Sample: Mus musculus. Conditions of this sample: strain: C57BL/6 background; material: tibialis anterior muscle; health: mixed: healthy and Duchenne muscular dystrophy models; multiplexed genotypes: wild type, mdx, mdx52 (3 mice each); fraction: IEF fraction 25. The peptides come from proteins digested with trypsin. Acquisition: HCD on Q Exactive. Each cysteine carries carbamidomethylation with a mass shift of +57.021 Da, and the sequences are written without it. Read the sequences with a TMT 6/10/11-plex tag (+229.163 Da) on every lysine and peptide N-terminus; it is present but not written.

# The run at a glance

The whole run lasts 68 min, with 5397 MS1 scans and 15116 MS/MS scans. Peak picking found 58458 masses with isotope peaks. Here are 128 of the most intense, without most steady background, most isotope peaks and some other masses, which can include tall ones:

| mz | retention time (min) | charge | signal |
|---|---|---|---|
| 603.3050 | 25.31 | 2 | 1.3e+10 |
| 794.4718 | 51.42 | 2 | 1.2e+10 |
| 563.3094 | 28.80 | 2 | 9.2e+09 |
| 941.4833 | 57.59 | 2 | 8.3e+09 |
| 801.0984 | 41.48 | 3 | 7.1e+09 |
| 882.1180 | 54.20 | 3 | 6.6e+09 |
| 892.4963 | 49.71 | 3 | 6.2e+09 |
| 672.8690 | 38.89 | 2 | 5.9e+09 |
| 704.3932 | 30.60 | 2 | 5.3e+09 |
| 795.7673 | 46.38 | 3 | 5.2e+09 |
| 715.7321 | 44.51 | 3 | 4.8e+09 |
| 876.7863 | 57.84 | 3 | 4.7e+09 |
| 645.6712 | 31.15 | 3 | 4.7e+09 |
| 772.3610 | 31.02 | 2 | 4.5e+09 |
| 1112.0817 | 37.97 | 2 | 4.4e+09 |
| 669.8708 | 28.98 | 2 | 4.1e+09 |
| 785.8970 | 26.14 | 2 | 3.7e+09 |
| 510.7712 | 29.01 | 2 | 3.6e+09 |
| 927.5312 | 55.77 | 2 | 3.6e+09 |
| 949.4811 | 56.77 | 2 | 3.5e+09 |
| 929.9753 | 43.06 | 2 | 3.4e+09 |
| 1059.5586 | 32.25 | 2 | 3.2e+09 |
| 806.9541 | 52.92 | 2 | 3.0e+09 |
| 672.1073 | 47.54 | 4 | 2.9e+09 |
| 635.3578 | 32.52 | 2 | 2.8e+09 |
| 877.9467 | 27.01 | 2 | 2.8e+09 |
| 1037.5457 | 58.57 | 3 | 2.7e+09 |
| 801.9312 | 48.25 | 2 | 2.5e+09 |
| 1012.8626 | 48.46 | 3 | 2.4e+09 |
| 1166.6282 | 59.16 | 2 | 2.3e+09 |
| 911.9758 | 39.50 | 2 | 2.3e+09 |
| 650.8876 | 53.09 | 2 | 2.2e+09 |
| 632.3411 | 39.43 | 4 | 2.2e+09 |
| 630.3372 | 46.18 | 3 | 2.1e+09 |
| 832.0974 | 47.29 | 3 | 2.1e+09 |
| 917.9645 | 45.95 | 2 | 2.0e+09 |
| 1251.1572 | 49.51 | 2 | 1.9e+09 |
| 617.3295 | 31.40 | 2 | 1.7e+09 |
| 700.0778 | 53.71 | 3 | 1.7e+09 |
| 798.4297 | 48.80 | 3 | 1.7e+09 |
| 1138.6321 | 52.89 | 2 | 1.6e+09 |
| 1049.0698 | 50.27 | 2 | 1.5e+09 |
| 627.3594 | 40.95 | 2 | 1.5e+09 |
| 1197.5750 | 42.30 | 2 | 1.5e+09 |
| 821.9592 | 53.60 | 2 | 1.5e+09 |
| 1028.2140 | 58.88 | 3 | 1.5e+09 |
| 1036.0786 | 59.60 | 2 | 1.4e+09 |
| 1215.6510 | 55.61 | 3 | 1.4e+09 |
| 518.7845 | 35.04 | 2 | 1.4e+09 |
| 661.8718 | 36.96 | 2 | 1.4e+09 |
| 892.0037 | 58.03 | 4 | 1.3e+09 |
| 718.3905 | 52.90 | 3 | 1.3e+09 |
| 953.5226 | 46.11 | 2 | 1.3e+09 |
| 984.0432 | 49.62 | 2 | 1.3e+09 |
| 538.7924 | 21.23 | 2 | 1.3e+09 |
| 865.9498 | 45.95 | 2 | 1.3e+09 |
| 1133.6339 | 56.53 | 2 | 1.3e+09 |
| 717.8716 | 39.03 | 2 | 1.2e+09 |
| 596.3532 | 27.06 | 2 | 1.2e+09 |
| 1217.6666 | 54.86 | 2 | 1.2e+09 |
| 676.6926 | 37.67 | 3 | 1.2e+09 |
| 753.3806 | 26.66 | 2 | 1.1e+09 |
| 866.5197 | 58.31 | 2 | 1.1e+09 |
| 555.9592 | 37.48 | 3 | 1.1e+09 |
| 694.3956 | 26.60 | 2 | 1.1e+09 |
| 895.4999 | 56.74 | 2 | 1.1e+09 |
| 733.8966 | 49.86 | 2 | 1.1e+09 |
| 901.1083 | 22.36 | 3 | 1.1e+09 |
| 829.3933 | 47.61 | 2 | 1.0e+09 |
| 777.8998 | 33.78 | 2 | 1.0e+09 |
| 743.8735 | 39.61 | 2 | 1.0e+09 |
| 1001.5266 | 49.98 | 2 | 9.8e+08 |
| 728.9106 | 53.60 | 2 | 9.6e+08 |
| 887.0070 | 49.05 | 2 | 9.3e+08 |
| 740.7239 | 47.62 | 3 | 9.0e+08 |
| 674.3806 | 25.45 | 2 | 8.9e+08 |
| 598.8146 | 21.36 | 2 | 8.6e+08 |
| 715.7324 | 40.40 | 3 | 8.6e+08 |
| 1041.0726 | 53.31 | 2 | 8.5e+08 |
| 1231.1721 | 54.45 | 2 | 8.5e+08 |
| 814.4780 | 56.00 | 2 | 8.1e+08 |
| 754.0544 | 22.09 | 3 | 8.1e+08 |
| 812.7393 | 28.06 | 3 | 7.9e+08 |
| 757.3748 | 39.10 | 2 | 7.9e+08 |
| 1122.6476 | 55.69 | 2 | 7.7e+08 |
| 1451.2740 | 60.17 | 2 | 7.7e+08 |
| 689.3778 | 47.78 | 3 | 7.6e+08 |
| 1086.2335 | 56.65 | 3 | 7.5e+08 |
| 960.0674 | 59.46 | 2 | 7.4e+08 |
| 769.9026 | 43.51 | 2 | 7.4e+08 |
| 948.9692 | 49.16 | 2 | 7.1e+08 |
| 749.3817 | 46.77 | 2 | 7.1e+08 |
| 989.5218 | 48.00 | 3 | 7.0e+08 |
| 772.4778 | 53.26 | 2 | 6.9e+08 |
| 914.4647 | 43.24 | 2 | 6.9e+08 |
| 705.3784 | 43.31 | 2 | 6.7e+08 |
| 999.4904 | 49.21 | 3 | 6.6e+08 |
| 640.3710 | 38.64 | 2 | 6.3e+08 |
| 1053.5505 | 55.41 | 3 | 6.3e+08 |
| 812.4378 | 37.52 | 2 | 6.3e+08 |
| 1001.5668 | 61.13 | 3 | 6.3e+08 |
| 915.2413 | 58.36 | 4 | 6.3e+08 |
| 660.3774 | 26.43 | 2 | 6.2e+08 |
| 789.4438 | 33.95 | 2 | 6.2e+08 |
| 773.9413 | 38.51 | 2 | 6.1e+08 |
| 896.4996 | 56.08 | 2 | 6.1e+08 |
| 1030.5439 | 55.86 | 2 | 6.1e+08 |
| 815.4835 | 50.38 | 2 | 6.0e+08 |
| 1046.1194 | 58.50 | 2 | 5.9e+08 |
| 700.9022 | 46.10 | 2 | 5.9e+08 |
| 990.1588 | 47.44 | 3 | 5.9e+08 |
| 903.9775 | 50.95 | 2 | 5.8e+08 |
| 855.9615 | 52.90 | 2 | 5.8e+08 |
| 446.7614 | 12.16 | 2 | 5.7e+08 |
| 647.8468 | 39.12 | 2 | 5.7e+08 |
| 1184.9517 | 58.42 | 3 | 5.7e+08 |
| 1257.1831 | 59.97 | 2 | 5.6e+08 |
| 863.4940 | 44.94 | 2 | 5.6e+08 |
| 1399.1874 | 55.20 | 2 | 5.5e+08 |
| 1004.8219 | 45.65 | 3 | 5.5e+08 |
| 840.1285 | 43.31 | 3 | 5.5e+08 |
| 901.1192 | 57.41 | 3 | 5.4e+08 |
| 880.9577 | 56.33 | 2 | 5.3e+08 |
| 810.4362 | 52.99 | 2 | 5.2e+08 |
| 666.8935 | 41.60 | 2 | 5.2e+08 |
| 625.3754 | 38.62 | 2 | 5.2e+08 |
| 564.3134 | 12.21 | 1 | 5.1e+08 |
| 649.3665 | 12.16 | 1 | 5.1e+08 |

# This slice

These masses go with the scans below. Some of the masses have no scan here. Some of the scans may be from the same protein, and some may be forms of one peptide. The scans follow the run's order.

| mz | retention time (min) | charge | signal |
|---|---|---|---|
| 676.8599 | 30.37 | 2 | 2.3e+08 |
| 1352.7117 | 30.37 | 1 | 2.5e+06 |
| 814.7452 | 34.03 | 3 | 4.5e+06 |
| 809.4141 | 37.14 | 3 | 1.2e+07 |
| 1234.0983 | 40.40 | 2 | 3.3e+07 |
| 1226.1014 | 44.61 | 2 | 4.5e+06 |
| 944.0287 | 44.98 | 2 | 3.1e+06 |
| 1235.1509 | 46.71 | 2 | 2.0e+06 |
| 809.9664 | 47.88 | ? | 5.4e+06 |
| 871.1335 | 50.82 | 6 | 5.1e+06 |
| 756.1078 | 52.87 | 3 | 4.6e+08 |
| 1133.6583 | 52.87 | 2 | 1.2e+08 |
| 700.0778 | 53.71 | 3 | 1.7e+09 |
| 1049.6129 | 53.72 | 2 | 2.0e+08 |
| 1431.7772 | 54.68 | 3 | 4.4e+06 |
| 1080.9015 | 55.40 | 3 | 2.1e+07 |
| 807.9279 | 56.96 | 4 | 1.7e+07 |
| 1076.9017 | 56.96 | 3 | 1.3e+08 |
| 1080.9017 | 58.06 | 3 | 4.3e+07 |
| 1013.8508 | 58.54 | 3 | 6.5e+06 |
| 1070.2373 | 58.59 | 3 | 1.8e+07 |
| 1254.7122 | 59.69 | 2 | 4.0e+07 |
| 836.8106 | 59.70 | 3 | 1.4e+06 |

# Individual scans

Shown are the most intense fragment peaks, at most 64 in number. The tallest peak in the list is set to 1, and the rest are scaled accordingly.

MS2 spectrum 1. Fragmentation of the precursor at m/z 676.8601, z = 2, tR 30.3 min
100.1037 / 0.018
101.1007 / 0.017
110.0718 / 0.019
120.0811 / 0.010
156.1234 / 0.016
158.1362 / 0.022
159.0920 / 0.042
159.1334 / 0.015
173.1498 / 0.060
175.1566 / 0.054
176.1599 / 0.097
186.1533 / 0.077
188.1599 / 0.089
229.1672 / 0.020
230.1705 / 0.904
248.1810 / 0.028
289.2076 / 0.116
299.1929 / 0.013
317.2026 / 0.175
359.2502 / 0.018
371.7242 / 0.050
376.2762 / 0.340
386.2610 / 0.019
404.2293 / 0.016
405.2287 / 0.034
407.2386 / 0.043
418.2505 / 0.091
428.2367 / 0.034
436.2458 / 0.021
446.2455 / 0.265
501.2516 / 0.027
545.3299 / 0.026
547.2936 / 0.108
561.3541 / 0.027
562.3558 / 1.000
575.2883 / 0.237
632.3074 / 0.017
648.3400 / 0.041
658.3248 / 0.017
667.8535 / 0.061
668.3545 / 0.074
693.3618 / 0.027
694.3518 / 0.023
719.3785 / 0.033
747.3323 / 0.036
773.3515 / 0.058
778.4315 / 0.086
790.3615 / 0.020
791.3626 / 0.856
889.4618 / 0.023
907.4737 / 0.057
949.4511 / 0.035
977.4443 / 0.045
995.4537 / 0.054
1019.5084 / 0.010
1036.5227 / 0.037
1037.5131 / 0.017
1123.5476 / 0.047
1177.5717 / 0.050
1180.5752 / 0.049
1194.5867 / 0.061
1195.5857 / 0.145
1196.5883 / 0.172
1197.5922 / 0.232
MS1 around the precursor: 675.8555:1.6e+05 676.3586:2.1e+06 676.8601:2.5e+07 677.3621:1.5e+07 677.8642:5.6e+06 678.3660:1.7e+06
Labelled peaks:
159.09  immonium W
230.17  cleaved tag
289.21  a1
317.20  b1
359.25  y1-NH3
376.28  y1
418.25  a2
428.24  b2-H2O
446.25  b2
545.33  y2-NH3
547.29  a3
562.36  y2
575.29  b3
658.32  b4-H2O
667.85  prec-H2O++
668.35  prec-H2O++ isotope
773.35  b5-H2O
778.43  y4
791.36  b5
889.46  y5-H2O
907.47  y5
949.45  a6
977.44  b6
1036.52  y6
Putative IDs:
* SEETDWK - 98%
From: Titin (Ttn, A2ASS6)

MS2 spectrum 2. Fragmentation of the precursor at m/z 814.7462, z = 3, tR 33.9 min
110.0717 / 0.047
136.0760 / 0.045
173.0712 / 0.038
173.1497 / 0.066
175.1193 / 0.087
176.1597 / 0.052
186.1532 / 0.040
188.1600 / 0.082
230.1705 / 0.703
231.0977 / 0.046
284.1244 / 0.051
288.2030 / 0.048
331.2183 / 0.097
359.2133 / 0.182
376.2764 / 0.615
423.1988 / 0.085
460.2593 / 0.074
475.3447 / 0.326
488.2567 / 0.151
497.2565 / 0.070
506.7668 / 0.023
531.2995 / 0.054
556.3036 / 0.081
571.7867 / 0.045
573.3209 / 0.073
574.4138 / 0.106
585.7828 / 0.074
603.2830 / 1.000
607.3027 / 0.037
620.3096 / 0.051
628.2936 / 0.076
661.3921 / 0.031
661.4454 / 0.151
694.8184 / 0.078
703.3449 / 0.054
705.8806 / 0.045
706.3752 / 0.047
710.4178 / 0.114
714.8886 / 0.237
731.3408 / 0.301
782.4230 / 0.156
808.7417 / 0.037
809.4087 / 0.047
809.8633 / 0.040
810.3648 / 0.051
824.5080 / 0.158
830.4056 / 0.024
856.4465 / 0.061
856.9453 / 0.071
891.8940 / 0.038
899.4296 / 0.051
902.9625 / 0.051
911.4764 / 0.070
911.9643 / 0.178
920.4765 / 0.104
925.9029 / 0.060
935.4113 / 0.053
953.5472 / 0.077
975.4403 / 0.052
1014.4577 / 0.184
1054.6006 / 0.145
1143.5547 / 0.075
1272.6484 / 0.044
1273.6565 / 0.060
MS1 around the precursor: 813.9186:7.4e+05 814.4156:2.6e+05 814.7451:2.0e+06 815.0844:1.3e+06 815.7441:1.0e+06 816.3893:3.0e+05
Labelled peaks:
136.08  immonium Y
230.17  cleaved tag
231.10  int. TE
284.12  int. PAD
331.22  a1
359.21  b1
376.28  y1
460.26  a2
475.34  y2
488.26  b2
574.41  y3
585.78  b8++
603.28  b3
661.45  y4
694.82  b9++
703.34  a4
705.88  y9-H2O++
706.38  y9-NH3++
714.89  y9++
731.34  b4
808.74  prec-H2O+++
809.86  b11++
810.36  b11++ isotope
824.51  y5
856.45  y12++
856.95  y12++ isotope
899.43  b6
911.48  y13-H2O++
911.96  y13-NH3++
920.48  y13++
925.90  b13-H2O++
953.55  y6
975.44  b14-H2O++
1014.46  b7
1054.60  y7
Putative IDs:
* EEDQPADRW[Dioxidation]TEYSVVK - 90%
From: Titin (Ttn, A2ASS6)

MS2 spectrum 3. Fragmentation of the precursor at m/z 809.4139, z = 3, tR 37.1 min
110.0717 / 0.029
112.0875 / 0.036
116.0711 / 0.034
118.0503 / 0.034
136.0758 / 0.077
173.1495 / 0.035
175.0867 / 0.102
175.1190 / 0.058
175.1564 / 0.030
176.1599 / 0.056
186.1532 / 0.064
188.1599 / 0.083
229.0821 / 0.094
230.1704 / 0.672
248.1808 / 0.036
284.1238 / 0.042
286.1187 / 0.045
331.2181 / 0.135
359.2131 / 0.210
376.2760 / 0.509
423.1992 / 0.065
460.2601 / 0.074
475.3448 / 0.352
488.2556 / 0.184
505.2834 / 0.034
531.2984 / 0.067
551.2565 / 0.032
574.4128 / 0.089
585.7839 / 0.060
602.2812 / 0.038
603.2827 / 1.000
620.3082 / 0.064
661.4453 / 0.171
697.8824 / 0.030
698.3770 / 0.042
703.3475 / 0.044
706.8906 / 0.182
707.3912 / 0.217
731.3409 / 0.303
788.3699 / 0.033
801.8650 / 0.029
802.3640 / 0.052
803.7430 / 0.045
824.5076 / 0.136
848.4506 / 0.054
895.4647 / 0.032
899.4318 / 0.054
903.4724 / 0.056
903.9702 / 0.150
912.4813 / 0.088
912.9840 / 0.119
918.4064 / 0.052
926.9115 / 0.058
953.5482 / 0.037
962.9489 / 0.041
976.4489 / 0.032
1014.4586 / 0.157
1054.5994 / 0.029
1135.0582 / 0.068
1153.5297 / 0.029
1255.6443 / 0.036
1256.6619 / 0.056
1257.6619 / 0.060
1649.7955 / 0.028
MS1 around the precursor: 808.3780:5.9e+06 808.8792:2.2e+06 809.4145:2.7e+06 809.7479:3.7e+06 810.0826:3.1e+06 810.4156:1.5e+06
Against scan 2, this peptide measures about 16.00 Da lighter. Shared peaks include that scan's b8++, y1, y2, y3, y4, y5, y6 and y7. Moved by the same mass, divided by the ion's charge: scan 2's b11++ to 801.87, y9++ to 706.89, y12++ to 848.45, y13++ to 912.48.
Labelled peaks:
112.09  immonium R-NH3
136.08  immonium Y
230.17  cleaved tag
284.12  int. PAD
331.22  a1
359.21  b1
376.28  y1
460.26  a2
475.34  y2
488.26  b2
574.41  y3
585.78  b8++
603.28  b3
661.45  y4
697.88  y9-H2O++
698.38  y9-NH3++
703.35  a4
706.89  y9++
707.39  y9++ isotope
731.34  b4
801.87  b11++
802.36  b11++ isotope
803.74  prec-NH3+++
824.51  y5
848.45  y12++
899.43  b6
903.47  y13-H2O++
903.97  y13-NH3++
912.48  y13++
912.98  y13++ isotope
918.41  b13-NH3++
926.91  b13++
953.55  y6
976.45  b14++
1014.46  b7
1054.60  y7
1153.53  b8-NH3
1256.66  y8
1257.66  y8 isotope
Putative IDs:
* EEDQPADRW[Oxidation]TEYSVVK - 90%
From: Titin (Ttn, A2ASS6)

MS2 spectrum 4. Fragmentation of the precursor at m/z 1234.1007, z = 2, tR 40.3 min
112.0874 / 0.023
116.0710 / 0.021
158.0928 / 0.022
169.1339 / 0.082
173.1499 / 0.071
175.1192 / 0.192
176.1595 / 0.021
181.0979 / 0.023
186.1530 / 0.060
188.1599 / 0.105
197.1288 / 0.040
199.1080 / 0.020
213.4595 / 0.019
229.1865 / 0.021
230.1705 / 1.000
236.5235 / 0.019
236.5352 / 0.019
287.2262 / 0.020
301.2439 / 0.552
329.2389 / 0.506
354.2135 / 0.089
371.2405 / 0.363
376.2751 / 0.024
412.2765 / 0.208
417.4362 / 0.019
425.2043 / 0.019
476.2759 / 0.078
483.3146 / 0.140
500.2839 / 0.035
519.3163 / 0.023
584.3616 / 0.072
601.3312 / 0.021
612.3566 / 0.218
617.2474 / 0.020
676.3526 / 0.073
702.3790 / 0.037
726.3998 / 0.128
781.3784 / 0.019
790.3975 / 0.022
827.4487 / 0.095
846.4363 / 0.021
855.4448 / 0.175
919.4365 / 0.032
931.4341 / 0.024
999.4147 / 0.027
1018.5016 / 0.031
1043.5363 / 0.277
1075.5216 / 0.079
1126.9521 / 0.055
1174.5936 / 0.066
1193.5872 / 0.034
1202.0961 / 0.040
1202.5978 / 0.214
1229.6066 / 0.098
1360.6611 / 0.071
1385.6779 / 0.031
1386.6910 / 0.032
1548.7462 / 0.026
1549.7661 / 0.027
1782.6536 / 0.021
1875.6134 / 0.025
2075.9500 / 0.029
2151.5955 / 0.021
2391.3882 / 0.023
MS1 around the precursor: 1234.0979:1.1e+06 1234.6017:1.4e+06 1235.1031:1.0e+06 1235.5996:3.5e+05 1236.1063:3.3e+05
Labelled peaks:
112.09  immonium R-NH3
158.09  y1-NH3
169.13  int. PV-CO
175.12  y1
181.10  int. PT-H2O
197.13  int. PV
199.11  int. PT
230.17  cleaved tag
301.24  a1
329.24  b1
354.21  y3-NH3
371.24  y3
412.28  b2-CH4SO
476.28  b2
483.31  b3-CH4SO
500.28  y4
519.32  a3
601.33  y5
612.36  b4-CH4SO
676.35  b4
702.38  y6
726.40  b5-CH4SO
790.40  b5
855.44  b6-CH4SO
919.44  b6
1018.50  b7-CH4SO
1043.54  y9
1075.52  b8-CH4SO
1174.59  b9-CH4SO
1202.10  prec-CH4SO++
1229.61  y11
1360.66  b11-CH4SO
1548.75  y14
Putative IDs:
* VM[Oxidation]AENEYGVGEPTE[Methyl]TTEPVR - 85%
From: Titin (Ttn, A2ASS6)

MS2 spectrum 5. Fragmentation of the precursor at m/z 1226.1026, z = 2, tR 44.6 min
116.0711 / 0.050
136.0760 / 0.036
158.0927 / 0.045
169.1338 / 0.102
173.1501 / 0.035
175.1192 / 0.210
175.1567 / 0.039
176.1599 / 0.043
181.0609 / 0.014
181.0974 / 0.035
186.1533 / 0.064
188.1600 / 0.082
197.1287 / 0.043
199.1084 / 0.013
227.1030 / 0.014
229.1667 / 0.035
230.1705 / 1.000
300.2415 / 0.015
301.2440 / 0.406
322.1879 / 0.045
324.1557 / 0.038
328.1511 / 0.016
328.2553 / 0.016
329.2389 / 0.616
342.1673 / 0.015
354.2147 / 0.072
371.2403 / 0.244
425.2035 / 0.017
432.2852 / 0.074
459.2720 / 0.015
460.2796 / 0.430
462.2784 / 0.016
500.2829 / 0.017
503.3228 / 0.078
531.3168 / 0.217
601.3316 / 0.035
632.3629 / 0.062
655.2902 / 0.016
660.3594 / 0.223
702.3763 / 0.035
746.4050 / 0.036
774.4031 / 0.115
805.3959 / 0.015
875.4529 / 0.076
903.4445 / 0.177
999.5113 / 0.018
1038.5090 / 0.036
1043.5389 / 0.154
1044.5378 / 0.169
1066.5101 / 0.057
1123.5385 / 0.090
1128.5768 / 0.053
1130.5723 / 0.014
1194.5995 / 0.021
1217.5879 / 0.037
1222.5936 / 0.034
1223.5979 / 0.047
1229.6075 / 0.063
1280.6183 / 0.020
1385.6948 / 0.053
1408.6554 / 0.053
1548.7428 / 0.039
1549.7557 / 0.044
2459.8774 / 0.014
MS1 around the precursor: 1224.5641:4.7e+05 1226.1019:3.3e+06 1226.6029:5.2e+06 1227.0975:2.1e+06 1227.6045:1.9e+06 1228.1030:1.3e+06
Relative to scan 4, this peptide measures about 16.00 Da lighter. Shared peaks include that scan's y1, y3, y4, y5, y6, y9, y11 and y14. Moved by the same mass: that scan's b2 to 460.28, b4 to 660.36, b5 to 774.40, b6 to 903.44.
Labelled peaks:
136.08  immonium Y
158.09  y1-NH3
169.13  int. PV-CO
175.12  y1
181.10  int. PT-H2O
197.13  int. PV
199.11  int. PT
227.10  int. EP
230.17  cleaved tag
301.24  a1
324.16  int. PTE[Methyl]-H2O
328.15  int. EPT
329.24  b1
342.17  int. PTE[Methyl]
354.21  y3-NH3
371.24  y3
432.29  a2
460.28  b2
500.28  y4
503.32  a3
531.32  b3
601.33  y5
632.36  a4
660.36  b4
702.38  y6
746.41  a5
774.40  b5
875.45  a6
903.44  b6
1038.51  a7
1043.54  y9
1044.54  y9 isotope
1066.51  b7
1123.54  b8
1194.60  a9
1217.59  prec-NH3++
1222.59  b9
1223.60  b9 isotope
1229.61  y11
1385.69  y13
1408.66  b11
1548.74  y14
1549.76  y14 isotope
Putative IDs:
* VMAENEYGVGEPTE[Methyl]TTEPVR - 85%
From: Titin (Ttn, A2ASS6)

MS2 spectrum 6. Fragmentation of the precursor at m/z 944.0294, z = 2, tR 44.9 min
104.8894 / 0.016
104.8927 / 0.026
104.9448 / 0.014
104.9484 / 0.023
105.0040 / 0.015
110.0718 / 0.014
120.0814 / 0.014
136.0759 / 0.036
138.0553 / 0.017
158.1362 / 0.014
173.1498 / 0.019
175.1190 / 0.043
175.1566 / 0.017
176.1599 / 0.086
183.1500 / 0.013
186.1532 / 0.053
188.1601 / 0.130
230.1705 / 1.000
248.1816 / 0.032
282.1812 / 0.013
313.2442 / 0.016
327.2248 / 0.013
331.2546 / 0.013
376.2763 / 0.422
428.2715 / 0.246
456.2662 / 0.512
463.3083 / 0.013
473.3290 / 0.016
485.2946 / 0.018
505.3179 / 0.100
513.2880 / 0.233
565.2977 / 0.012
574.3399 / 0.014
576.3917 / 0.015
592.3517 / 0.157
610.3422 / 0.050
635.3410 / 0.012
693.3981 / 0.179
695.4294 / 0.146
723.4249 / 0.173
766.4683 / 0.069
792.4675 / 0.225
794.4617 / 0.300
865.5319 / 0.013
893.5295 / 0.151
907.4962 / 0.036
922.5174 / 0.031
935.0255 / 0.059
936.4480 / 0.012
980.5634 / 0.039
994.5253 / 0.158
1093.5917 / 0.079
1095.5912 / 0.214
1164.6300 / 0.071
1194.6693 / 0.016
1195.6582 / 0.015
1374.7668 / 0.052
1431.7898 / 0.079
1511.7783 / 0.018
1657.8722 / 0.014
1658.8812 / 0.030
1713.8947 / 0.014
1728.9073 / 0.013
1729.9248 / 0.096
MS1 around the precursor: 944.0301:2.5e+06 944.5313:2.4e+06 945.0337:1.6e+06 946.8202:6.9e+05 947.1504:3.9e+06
Labelled peaks:
230.17  cleaved tag
282.18  int. PLA
327.22  b1
376.28  y1
428.27  a2
456.27  b2
485.29  a3
505.32  y2
513.29  b3
574.34  y3-H2O
592.35  y3
610.34  b4
693.40  y4
695.43  a5
723.42  b5
766.47  a6
792.47  y5
794.46  b6
865.53  a7
893.53  b7
907.50  y6
935.03  prec-H2O++
980.56  b8
994.53  y7
1093.59  y8
1095.59  b9
1164.63  y9
1194.67  b10
1374.77  y11
1431.79  y12
1511.78  b13
Putative IDs:
* PEGPLAVSDVTSEK - 99%
From: Titin (Ttn, A2ASS6)

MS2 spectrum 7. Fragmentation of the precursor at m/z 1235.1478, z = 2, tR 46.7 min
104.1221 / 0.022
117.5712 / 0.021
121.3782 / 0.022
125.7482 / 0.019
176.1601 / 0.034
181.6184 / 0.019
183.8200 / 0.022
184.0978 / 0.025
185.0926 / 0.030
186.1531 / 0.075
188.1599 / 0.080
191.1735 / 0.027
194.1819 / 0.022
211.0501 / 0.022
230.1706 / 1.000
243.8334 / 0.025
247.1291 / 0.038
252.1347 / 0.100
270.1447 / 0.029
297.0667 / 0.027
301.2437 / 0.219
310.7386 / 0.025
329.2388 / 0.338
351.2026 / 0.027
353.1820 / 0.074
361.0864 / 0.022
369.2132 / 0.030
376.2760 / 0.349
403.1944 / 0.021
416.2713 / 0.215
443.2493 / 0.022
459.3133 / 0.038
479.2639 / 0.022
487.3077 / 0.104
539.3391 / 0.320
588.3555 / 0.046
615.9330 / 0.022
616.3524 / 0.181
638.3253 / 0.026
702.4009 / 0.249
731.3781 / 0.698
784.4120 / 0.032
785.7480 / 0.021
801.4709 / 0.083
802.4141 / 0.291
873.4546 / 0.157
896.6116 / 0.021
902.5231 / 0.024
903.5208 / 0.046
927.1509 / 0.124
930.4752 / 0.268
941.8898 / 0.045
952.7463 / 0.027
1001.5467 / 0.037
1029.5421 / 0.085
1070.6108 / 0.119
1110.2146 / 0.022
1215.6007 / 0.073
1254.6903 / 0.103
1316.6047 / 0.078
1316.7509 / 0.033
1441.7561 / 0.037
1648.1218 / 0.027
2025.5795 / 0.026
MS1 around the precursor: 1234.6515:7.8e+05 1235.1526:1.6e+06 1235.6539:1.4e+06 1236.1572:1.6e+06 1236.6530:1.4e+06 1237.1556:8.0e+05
Labelled peaks:
185.09  int. PS
230.17  cleaved tag
252.13  int. PAT-H2O
270.14  int. PAT
301.24  a1
329.24  b1
353.18  int. PSPA
369.21  int. PATV
376.28  y1
416.27  b2
459.31  a3
487.31  b3
539.34  y2
588.36  a4
616.35  b4
702.40  y3
731.38  b5
784.41  b6-H2O
801.47  y4
802.41  b6
873.45  b7
902.52  y5
930.48  b8
1001.55  a9
1029.54  b9
1070.61  y7
1215.60  b11
1254.69  y9
Putative IDs:
* VSAEN[Deamidated]AAGVGEPSPATVYYK - 99%
From: Titin (Ttn, A2ASS6)

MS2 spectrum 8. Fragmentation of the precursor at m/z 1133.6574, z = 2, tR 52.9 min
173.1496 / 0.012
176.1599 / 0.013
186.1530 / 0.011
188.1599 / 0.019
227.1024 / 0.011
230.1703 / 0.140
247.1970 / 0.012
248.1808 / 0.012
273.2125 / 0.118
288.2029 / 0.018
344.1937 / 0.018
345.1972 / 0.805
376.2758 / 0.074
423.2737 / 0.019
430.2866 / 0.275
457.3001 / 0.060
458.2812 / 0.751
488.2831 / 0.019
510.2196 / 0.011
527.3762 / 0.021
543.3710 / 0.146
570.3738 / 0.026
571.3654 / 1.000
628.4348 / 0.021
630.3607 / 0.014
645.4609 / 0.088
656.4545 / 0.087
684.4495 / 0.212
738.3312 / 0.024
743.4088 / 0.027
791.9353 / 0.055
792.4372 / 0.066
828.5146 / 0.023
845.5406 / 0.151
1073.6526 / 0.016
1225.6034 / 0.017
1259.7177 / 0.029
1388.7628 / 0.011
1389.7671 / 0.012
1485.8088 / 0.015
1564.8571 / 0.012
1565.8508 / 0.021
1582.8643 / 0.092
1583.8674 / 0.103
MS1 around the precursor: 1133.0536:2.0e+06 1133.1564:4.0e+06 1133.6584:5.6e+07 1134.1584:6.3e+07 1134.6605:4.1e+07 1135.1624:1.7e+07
Labelled peaks:
227.10  int. PE
230.17  cleaved tag
345.20  b1
376.28  y1
430.29  a2
458.28  b2
510.22  int. PPEGE
543.37  a3
571.37  b3
628.43  y3-NH3
630.36  y9++
645.46  y3
656.45  a4
684.45  b4
743.41  y11++
791.94  y12++
792.44  y12++ isotope
828.51  y5-NH3
845.54  y5
1073.65  y7
1259.72  y9
1388.76  y10
1389.77  y10 isotope
1485.81  y11
1564.86  y12-H2O
1565.85  y12-NH3
1582.86  y12
1583.87  y12 isotope
Putative IDs:
* DILIPPEGELDAELRK - 99%
From: Titin (Ttn, A2ASS6)

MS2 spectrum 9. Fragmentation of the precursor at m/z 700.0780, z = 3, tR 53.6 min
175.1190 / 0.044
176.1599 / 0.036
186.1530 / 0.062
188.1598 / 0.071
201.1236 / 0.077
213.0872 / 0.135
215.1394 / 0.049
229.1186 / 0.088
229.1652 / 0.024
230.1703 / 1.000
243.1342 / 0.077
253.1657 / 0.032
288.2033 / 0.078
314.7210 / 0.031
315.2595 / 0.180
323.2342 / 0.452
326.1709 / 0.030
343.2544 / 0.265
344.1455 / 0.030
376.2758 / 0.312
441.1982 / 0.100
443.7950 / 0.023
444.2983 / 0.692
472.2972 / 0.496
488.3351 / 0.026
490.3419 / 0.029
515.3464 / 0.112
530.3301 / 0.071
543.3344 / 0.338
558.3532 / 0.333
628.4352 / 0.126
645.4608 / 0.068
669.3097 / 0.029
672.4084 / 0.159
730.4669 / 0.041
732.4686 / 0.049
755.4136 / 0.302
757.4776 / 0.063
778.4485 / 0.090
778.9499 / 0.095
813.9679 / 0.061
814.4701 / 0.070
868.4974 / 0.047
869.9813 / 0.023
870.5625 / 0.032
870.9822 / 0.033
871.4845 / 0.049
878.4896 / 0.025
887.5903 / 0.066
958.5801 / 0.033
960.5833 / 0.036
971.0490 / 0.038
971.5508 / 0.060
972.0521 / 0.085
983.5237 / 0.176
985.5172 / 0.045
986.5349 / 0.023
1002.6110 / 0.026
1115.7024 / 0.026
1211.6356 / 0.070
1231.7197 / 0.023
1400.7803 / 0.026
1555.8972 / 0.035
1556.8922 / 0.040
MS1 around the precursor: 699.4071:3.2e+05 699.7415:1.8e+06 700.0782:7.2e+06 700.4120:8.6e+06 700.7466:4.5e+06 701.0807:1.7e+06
Labelled peaks:
201.12  int. DI-CO
213.09  int. PD
215.14  int. LE-CO
229.12  int. DI
230.17  cleaved tag
243.13  int. LE
314.72  y3-NH3++
315.26  a1
323.23  y3++
326.17  int. PDI
343.25  b1
344.15  int. DID
376.28  y1
441.20  int. PDID
444.30  y5++
472.30  b2
543.33  b3
558.35  y7++
628.44  y3-NH3
645.46  y3
669.31  int. PDIDLD
672.41  y9++
755.41  b5
757.48  y4-NH3
778.45  y11++
778.95  y11++ isotope
813.97  y12++
814.47  y12++ isotope
868.50  b6
869.98  y13-NH3++
870.56  y5-NH3
878.49  y13++
887.59  y5
983.52  b7
1002.61  y6
1115.70  y7
1211.64  b9
1555.90  y11
1556.89  y11 isotope
Putative IDs:
* LEAPDIDLDLELRK - 99%
From: Titin (Ttn, A2ASS6)

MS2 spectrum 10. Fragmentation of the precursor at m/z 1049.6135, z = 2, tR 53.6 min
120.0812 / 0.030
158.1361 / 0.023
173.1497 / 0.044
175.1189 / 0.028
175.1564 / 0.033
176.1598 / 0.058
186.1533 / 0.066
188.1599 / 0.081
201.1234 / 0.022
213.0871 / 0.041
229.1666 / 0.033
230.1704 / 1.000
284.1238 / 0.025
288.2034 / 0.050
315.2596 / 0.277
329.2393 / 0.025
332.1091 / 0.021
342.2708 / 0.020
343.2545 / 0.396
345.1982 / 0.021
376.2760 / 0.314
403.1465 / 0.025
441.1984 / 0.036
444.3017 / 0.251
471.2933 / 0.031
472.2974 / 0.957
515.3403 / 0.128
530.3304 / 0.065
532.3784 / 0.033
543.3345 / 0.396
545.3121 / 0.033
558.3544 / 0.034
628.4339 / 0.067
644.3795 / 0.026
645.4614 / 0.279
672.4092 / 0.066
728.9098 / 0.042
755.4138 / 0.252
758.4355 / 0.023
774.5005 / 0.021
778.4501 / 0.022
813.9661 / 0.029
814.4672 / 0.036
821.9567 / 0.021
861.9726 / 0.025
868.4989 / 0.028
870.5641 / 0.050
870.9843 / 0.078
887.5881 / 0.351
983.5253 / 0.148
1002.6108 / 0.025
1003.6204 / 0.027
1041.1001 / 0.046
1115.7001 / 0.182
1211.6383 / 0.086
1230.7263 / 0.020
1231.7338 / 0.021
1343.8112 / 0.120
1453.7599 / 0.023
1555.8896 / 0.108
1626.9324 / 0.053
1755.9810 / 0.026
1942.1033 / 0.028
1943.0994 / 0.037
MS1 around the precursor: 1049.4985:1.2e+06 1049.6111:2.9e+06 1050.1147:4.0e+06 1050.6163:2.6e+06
Same neutral mass as scan 9, at another charge and at about the same time. Shared peaks include that scan's y5, y6, y7, y7++, y9++, y11, y11++ and y12++.
Labelled peaks:
213.09  int. PD
230.17  cleaved tag
284.12  int. APD
315.26  a1
343.25  b1
376.28  y1
441.20  int. PDID
444.30  a2
472.30  b2
515.34  a3
532.38  y2
543.33  b3
558.35  y7++
628.43  y3-NH3
645.46  y3
672.41  y9++
755.41  b5
774.50  y4
778.45  y11++
813.97  y12++
814.47  y12++ isotope
861.97  b13++
868.50  b6
870.56  y5-NH3
887.59  y5
983.53  b7
1002.61  y6
1003.62  y6 isotope
1041.10  prec-NH3++
1115.70  y7
1211.64  b9
1230.73  y8
1231.73  y8 isotope
1343.81  y9
1453.76  b11
1555.89  y11
1626.93  y12
1755.98  y13
Putative IDs:
* LEAPDIDLDLELRK - 99%
From: Titin (Ttn, A2ASS6)

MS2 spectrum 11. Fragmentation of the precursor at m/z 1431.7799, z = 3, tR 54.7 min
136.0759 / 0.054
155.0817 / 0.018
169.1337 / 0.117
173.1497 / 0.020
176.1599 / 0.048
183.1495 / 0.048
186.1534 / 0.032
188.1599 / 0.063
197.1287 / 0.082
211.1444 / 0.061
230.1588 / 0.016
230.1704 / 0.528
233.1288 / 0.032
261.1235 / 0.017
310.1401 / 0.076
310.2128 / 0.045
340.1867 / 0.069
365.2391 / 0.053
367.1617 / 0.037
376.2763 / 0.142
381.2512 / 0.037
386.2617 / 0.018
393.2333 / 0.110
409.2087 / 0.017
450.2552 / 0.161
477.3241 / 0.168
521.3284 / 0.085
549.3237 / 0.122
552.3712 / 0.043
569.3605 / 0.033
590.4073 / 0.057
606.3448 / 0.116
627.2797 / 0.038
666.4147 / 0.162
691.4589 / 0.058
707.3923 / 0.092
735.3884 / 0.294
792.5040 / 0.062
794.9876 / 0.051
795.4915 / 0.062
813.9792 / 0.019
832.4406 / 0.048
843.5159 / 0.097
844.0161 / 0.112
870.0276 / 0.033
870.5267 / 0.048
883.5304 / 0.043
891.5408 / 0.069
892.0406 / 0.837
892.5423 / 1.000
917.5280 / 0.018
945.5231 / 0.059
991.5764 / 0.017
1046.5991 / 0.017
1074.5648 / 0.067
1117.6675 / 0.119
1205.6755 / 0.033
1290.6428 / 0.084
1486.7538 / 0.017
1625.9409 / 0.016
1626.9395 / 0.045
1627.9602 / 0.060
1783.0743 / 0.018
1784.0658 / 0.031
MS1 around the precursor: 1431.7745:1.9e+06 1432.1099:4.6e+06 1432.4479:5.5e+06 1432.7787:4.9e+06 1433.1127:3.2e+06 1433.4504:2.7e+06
Labelled peaks:
136.08  immonium Y
155.08  int. GP
169.13  int. PV-CO
183.15  int. PL-CO
197.13  int. PV
211.14  int. PL
230.16  y2-H2O++
230.17  cleaved tag
233.13  int. PY-CO
261.12  int. PY
310.14  int. PPD
310.21  int. PVL
340.19  int. EPL
365.24  a1
367.16  int. GPPD
376.28  y1
381.25  int. PVLA
393.23  b1
450.26  b2
477.32  y2
521.33  a3
549.32  b3
552.37  int. PPK
569.36  int. PKN
590.41  y3
606.34  b4
627.28  int. PYGPPD
666.41  int. PPKN
691.46  y4
707.39  a5
735.39  b5
792.50  y5
794.99  y10++
795.49  y10++ isotope
832.44  b6
843.52  y11++
844.02  y11++ isotope
883.53  y12-NH3++
892.04  y12++
892.54  y12++ isotope
917.53  a7
945.52  b7
1046.60  y15++
1074.56  b8
1117.67  y8
1290.64  b10
1486.75  b12
1783.07  y12
1784.07  y12 isotope
Putative IDs:
* YGVGEPLESEPVLAVDPYGPPDPPKNPEVTTITK - 99%
From: Titin (Ttn, A2ASS6)

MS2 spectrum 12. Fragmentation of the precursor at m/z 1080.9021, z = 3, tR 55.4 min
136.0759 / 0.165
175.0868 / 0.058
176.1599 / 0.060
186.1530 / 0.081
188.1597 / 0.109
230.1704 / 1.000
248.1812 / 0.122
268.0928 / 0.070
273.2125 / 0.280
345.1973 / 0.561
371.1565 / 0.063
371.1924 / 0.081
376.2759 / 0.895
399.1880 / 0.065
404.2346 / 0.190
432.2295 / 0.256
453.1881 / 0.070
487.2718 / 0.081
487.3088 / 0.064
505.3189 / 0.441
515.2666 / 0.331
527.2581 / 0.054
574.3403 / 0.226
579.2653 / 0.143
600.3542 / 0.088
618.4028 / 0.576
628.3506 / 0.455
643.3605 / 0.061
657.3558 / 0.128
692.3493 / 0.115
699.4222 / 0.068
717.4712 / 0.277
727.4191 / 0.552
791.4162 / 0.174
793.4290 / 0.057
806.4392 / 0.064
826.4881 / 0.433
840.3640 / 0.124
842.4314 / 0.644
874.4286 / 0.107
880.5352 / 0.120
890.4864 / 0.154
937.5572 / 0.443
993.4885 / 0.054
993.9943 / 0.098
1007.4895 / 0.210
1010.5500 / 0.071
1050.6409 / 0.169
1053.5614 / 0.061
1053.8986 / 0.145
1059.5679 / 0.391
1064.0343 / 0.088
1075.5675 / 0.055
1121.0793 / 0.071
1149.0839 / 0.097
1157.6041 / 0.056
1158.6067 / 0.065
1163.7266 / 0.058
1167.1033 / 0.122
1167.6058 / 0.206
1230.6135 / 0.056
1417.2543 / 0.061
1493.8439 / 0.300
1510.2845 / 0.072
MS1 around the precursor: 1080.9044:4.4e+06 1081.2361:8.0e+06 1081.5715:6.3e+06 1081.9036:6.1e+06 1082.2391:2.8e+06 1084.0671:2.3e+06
Labelled peaks:
136.08  immonium Y
230.17  cleaved tag
345.20  b1
371.16  int. PASD
376.28  y1
404.23  a2
432.23  b2
487.31  y2-H2O
505.32  y2
515.27  b3-CH4SO
579.27  b3
618.40  y3
628.35  b4-CH4SO
692.35  b4
717.47  y4
727.42  b5-CH4SO
791.42  b5
826.49  b6-CH4SO
874.43  b13++
880.54  y5
890.49  b6
937.56  y6
1010.55  y17++
1050.64  y7
1059.57  prec-CH4SO+++
1157.60  b8-CH4SO
1158.61  b8-CH4SO isotope
1163.73  y8
1167.10  y19-H2O++
1167.61  y19-NH3++
1493.84  y12
Putative IDs:
* DSM[Oxidation]IVVW[Oxidation]ERPASDGGSEILGYVLEK - 65%
From: Titin (Ttn, A2ASS6), if the peptide is right

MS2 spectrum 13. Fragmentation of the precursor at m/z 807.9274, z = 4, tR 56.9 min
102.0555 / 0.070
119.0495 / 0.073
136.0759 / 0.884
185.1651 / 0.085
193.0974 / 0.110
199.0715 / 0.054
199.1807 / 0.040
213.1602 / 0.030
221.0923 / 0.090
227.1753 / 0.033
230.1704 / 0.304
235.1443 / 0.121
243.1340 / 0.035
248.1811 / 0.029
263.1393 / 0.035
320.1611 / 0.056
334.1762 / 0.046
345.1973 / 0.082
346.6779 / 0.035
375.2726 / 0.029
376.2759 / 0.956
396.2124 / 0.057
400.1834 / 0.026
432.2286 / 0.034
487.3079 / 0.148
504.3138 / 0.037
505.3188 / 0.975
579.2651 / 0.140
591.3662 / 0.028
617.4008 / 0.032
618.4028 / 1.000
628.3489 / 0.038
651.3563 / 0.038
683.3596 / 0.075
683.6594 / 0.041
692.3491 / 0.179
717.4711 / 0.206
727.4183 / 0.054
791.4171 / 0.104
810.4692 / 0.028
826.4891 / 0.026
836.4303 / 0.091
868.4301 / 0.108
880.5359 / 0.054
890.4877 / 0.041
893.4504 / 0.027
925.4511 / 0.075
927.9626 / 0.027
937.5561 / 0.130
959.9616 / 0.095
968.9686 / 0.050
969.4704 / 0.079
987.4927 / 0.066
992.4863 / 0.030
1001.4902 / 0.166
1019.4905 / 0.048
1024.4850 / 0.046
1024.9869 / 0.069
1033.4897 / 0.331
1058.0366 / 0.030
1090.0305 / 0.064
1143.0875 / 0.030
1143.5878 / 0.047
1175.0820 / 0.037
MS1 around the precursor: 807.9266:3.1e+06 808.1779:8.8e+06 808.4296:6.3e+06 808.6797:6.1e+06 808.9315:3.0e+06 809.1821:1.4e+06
Labelled peaks:
102.06  immonium E
136.08  immonium Y
185.17  int. IV-CO
193.10  int. GY-CO
199.18  int. IL-CO
213.16  int. IV
221.09  int. GY
227.18  int. IL
230.17  cleaved tag
235.14  int. YV-CO
243.13  int. EI
263.14  int. YV
320.16  int. GYV
334.18  int. LGY
345.20  b1
376.28  y1
432.23  b2
487.31  y2-H2O
505.32  y2
579.27  b3
618.40  y3
628.35  b4-CH4SO
683.36  b9++
692.35  b4
717.47  y4
727.42  b5-CH4SO
791.42  b5
826.49  b6-CH4SO
868.43  b13++
880.54  y5
890.49  b6
925.45  b15++
937.56  y6
959.96  b16-H2O++
968.97  b16++
969.47  b16++ isotope
1024.49  b17-H2O++
1024.99  b17-H2O++ isotope
1033.49  b17++
1090.03  b18++
1175.08  b20++
Putative IDs:
* DSM[Oxidation]IVVW[Trp->Kynurenin]ERPASDGGSEILGYVLEK - 85%
From: Titin (Ttn, A2ASS6)

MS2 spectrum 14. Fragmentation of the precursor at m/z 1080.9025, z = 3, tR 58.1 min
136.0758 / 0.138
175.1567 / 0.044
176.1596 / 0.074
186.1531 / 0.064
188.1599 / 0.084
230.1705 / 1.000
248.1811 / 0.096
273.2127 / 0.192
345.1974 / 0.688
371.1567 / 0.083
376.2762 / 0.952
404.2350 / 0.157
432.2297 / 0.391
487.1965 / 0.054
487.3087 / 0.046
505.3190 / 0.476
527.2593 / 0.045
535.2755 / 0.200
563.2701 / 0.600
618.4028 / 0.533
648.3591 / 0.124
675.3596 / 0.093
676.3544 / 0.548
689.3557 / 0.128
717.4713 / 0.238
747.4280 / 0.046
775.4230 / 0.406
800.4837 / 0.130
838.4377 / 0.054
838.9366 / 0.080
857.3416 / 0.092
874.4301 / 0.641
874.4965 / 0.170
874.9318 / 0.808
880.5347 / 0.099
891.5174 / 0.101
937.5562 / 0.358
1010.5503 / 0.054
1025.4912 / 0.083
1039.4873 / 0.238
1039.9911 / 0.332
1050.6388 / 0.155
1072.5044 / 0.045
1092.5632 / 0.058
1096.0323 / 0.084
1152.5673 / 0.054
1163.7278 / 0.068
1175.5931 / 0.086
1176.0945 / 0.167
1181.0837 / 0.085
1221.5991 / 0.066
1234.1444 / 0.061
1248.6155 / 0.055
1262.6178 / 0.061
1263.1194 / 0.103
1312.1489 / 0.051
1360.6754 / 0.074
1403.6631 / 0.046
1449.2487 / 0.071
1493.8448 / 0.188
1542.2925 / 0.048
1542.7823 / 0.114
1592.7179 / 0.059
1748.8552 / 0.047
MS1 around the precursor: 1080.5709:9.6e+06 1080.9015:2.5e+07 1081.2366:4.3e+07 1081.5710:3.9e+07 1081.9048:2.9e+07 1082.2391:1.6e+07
Against scan 13, this peptide measures about 12.01 Da heavier. Shared peaks include that scan's b1, b2, y1, y2, y3, y4, y5 and y6. Moved by the same mass, divided by the ion's charge: scan 13's b9++ to 689.36, b13++ to 874.43, b17++ to 1039.49, b18++ to 1096.03, b20++ to 1181.08.
Labelled peaks:
136.08  immonium Y
230.17  cleaved tag
345.20  b1
371.16  int. PASD
376.28  y1
404.24  a2
432.23  b2
487.31  y2-H2O
505.32  y2
535.28  a3
563.27  b3
618.40  y3
648.36  a4
676.35  b4
689.36  b9++
717.47  y4
747.43  y12++
775.42  b5
874.43  b13++
874.50  b6
874.93  b13++ isotope
880.53  y5
937.56  y6
1010.55  y17++
1039.49  b17++
1039.99  b17++ isotope
1050.64  y7
1092.56  b7
1096.03  b18++
1152.57  b19++
1163.73  y8
1175.59  y19-NH3++
1176.09  y19-NH3++ isotope
1181.08  b20++
1221.60  b8
1262.62  b21++
1263.12  b21++ isotope
1312.15  b22++
1360.68  b9-NH3
1493.84  y12
Putative IDs:
* DSMIVVW[Dioxidation]ERPASDGGSEILGYVLEK - 90%
From: Titin (Ttn, A2ASS6)

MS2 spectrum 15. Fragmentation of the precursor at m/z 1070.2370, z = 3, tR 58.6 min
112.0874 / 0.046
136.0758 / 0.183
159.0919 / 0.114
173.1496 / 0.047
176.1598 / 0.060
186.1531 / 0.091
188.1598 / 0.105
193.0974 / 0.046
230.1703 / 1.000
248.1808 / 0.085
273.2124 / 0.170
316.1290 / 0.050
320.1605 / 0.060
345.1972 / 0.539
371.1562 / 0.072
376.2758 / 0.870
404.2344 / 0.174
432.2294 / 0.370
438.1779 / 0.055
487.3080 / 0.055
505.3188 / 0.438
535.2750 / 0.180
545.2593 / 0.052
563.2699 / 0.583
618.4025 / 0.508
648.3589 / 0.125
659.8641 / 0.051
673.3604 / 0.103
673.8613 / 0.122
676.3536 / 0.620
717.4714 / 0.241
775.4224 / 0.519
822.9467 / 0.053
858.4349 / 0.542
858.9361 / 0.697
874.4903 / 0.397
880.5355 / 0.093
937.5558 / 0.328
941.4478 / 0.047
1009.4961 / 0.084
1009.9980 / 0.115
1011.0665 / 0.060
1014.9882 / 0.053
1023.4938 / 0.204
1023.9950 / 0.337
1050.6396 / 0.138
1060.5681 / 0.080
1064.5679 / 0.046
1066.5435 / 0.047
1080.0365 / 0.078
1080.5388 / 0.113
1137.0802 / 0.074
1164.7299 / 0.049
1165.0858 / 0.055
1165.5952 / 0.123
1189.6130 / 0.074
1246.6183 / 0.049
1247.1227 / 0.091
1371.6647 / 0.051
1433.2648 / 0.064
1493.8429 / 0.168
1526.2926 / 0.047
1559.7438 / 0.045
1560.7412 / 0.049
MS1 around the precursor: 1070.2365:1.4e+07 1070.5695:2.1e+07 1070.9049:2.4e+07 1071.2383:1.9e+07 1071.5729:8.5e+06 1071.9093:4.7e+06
Relative to scan 14, the neutral mass is about 32.00 Da lighter. Recurring here: scan 14's y1, y2, y3, y4, y5, y6, y7 and y12. Shifted by that mass, divided by the ion's charge: scan 14's b7 to 1060.57, b8 to 1189.61, b9++ to 673.36, b13++ to 858.43, b17++ to 1023.49.
Labelled peaks:
112.09  immonium R-NH3
136.08  immonium Y
159.09  immonium W
230.17  cleaved tag
316.13  int. WE
320.16  int. GYV
345.20  b1
371.16  int. PASD
376.28  y1
404.23  a2
432.23  b2
487.31  y2-H2O
505.32  y2
535.28  a3
545.26  b3-H2O
563.27  b3
618.40  y3
648.36  a4
673.36  b9++
673.86  b9++ isotope
676.35  b4
717.47  y4
775.42  b5
858.43  b13++
858.94  b13++ isotope
874.49  b6
880.54  y5
937.56  y6
1014.99  b17-NH3++
1023.49  b17++
1024.00  b17++ isotope
1050.64  y7
1060.57  b7
1064.57  prec-NH3+++
1080.04  b18++
1080.54  b18++ isotope
1165.09  b20++
1165.60  b20++ isotope
1189.61  b8
1246.62  b21++
1247.12  b21++ isotope
1493.84  y12
Putative IDs:
* DSMIVVWERPASDGGSEILGYVLEK - 99%
From: Titin (Ttn, A2ASS6)

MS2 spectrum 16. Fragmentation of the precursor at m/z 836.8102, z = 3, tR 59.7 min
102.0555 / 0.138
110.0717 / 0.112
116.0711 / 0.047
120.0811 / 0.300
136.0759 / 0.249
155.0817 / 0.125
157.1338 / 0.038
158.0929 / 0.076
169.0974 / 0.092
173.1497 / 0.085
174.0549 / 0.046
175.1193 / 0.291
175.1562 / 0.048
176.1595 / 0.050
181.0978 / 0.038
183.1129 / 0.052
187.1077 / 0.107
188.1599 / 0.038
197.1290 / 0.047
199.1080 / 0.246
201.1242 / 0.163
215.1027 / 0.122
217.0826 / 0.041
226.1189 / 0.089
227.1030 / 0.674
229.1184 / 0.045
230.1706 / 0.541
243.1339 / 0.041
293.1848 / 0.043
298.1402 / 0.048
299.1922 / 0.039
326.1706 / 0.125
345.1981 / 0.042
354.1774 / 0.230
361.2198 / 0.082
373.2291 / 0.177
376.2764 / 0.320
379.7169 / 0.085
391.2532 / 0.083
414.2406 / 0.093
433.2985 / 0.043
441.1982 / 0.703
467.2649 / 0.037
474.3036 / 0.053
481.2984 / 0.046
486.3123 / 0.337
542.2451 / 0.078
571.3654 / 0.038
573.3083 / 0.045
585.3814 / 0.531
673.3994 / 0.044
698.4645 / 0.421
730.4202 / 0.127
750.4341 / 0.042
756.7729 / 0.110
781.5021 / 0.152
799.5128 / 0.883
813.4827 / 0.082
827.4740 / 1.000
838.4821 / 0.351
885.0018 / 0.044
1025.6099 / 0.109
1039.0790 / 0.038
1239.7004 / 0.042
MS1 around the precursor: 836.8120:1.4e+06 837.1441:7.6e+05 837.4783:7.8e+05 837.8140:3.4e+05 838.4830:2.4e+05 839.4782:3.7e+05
Labelled peaks:
102.06  immonium E
155.08  int. PG
158.09  y1-NH3
169.10  int. SV-H2O
175.12  y1
181.10  int. TP-H2O
183.11  int. LS-H2O
187.11  int. SV
199.11  int. TP
201.12  int. LS
215.10  int. VD
217.08  int. SE
226.12  int. PGA
227.10  int. PE
229.12  int. EV
230.17  cleaved tag
243.13  int. EI
326.17  int. PEV
354.18  int. PGAQ
361.22  y3
373.23  b1
414.24  y8++
441.20  int. PEVD
467.26  int. PGAQI
474.30  y4
486.31  b2
585.38  b3
673.40  y6
698.46  b4
730.42  y7
781.50  b5-H2O
799.51  b5
827.47  y8
1025.61  b7
1239.70  b9
Putative IDs:
* E[Methyl]LVITPEVDLSEIPGAQISVR - 90%
From: Titin (Ttn, A2ASS6)

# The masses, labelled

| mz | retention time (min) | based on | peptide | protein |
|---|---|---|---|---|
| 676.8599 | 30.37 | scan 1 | SEETDWK | Ttn |
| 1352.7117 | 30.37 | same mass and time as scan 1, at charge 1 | SEETDWK | Ttn |
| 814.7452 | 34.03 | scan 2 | EEDQPADRW[Dioxidation]TEYSVVK | Ttn |
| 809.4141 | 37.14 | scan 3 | EEDQPADRW[Oxidation]TEYSVVK | Ttn |
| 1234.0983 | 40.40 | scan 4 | VM[Oxidation]AENEYGVGEPTE[Methyl]TTEPVR | Ttn |
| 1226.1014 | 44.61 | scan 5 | VMAENEYGVGEPTE[Methyl]TTEPVR | Ttn |
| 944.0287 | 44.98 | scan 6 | PEGPLAVSDVTSEK | Ttn |
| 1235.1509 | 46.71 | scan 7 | VSAEN[Deamidated]AAGVGEPSPATVYYK | Ttn |
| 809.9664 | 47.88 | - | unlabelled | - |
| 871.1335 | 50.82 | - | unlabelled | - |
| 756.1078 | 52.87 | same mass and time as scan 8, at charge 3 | DILIPPEGELDAELRK | Ttn |
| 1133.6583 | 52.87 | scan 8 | DILIPPEGELDAELRK | Ttn |
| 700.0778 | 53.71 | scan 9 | LEAPDIDLDLELRK | Ttn |
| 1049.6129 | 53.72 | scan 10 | LEAPDIDLDLELRK | Ttn |
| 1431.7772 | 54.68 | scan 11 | YGVGEPLESEPVLAVDPYGPPDPPKNPEVTTITK | Ttn |
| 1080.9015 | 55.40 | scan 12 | DSM[Oxidation]IVVW[Oxidation]ERPASDGGSEILGYVLEK (uncertain) | Ttn, if the peptide is right |
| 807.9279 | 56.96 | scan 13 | DSM[Oxidation]IVVW[Trp->Kynurenin]ERPASDGGSEILGYVLEK | Ttn |
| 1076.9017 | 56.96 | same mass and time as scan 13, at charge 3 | DSM[Oxidation]IVVW[Trp->Kynurenin]ERPASDGGSEILGYVLEK | Ttn |
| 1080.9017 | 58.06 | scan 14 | DSMIVVW[Dioxidation]ERPASDGGSEILGYVLEK | Ttn |
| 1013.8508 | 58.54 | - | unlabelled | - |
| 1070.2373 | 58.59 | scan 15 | DSMIVVWERPASDGGSEILGYVLEK | Ttn |
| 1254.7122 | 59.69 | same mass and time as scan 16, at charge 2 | E[Methyl]LVITPEVDLSEIPGAQISVR | Ttn |
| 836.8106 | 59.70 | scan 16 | E[Methyl]LVITPEVDLSEIPGAQISVR | Ttn |

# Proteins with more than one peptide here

- Scans 1, 2, 3, 4, 5, 6, 7, 8, 9, 10, 11, 13, 14, 15 and 16: 10 peptides of Titin (Ttn, A2ASS6). These scans cover residues 20628-20643, 21475-21490, 22730-22749, 23347-23360, 23424-23457, 24540-24564, 24726-24739, 25682-25701, 27914-27920 and 29345-29365 of its 35213 residues. Scan 12 may belong here too.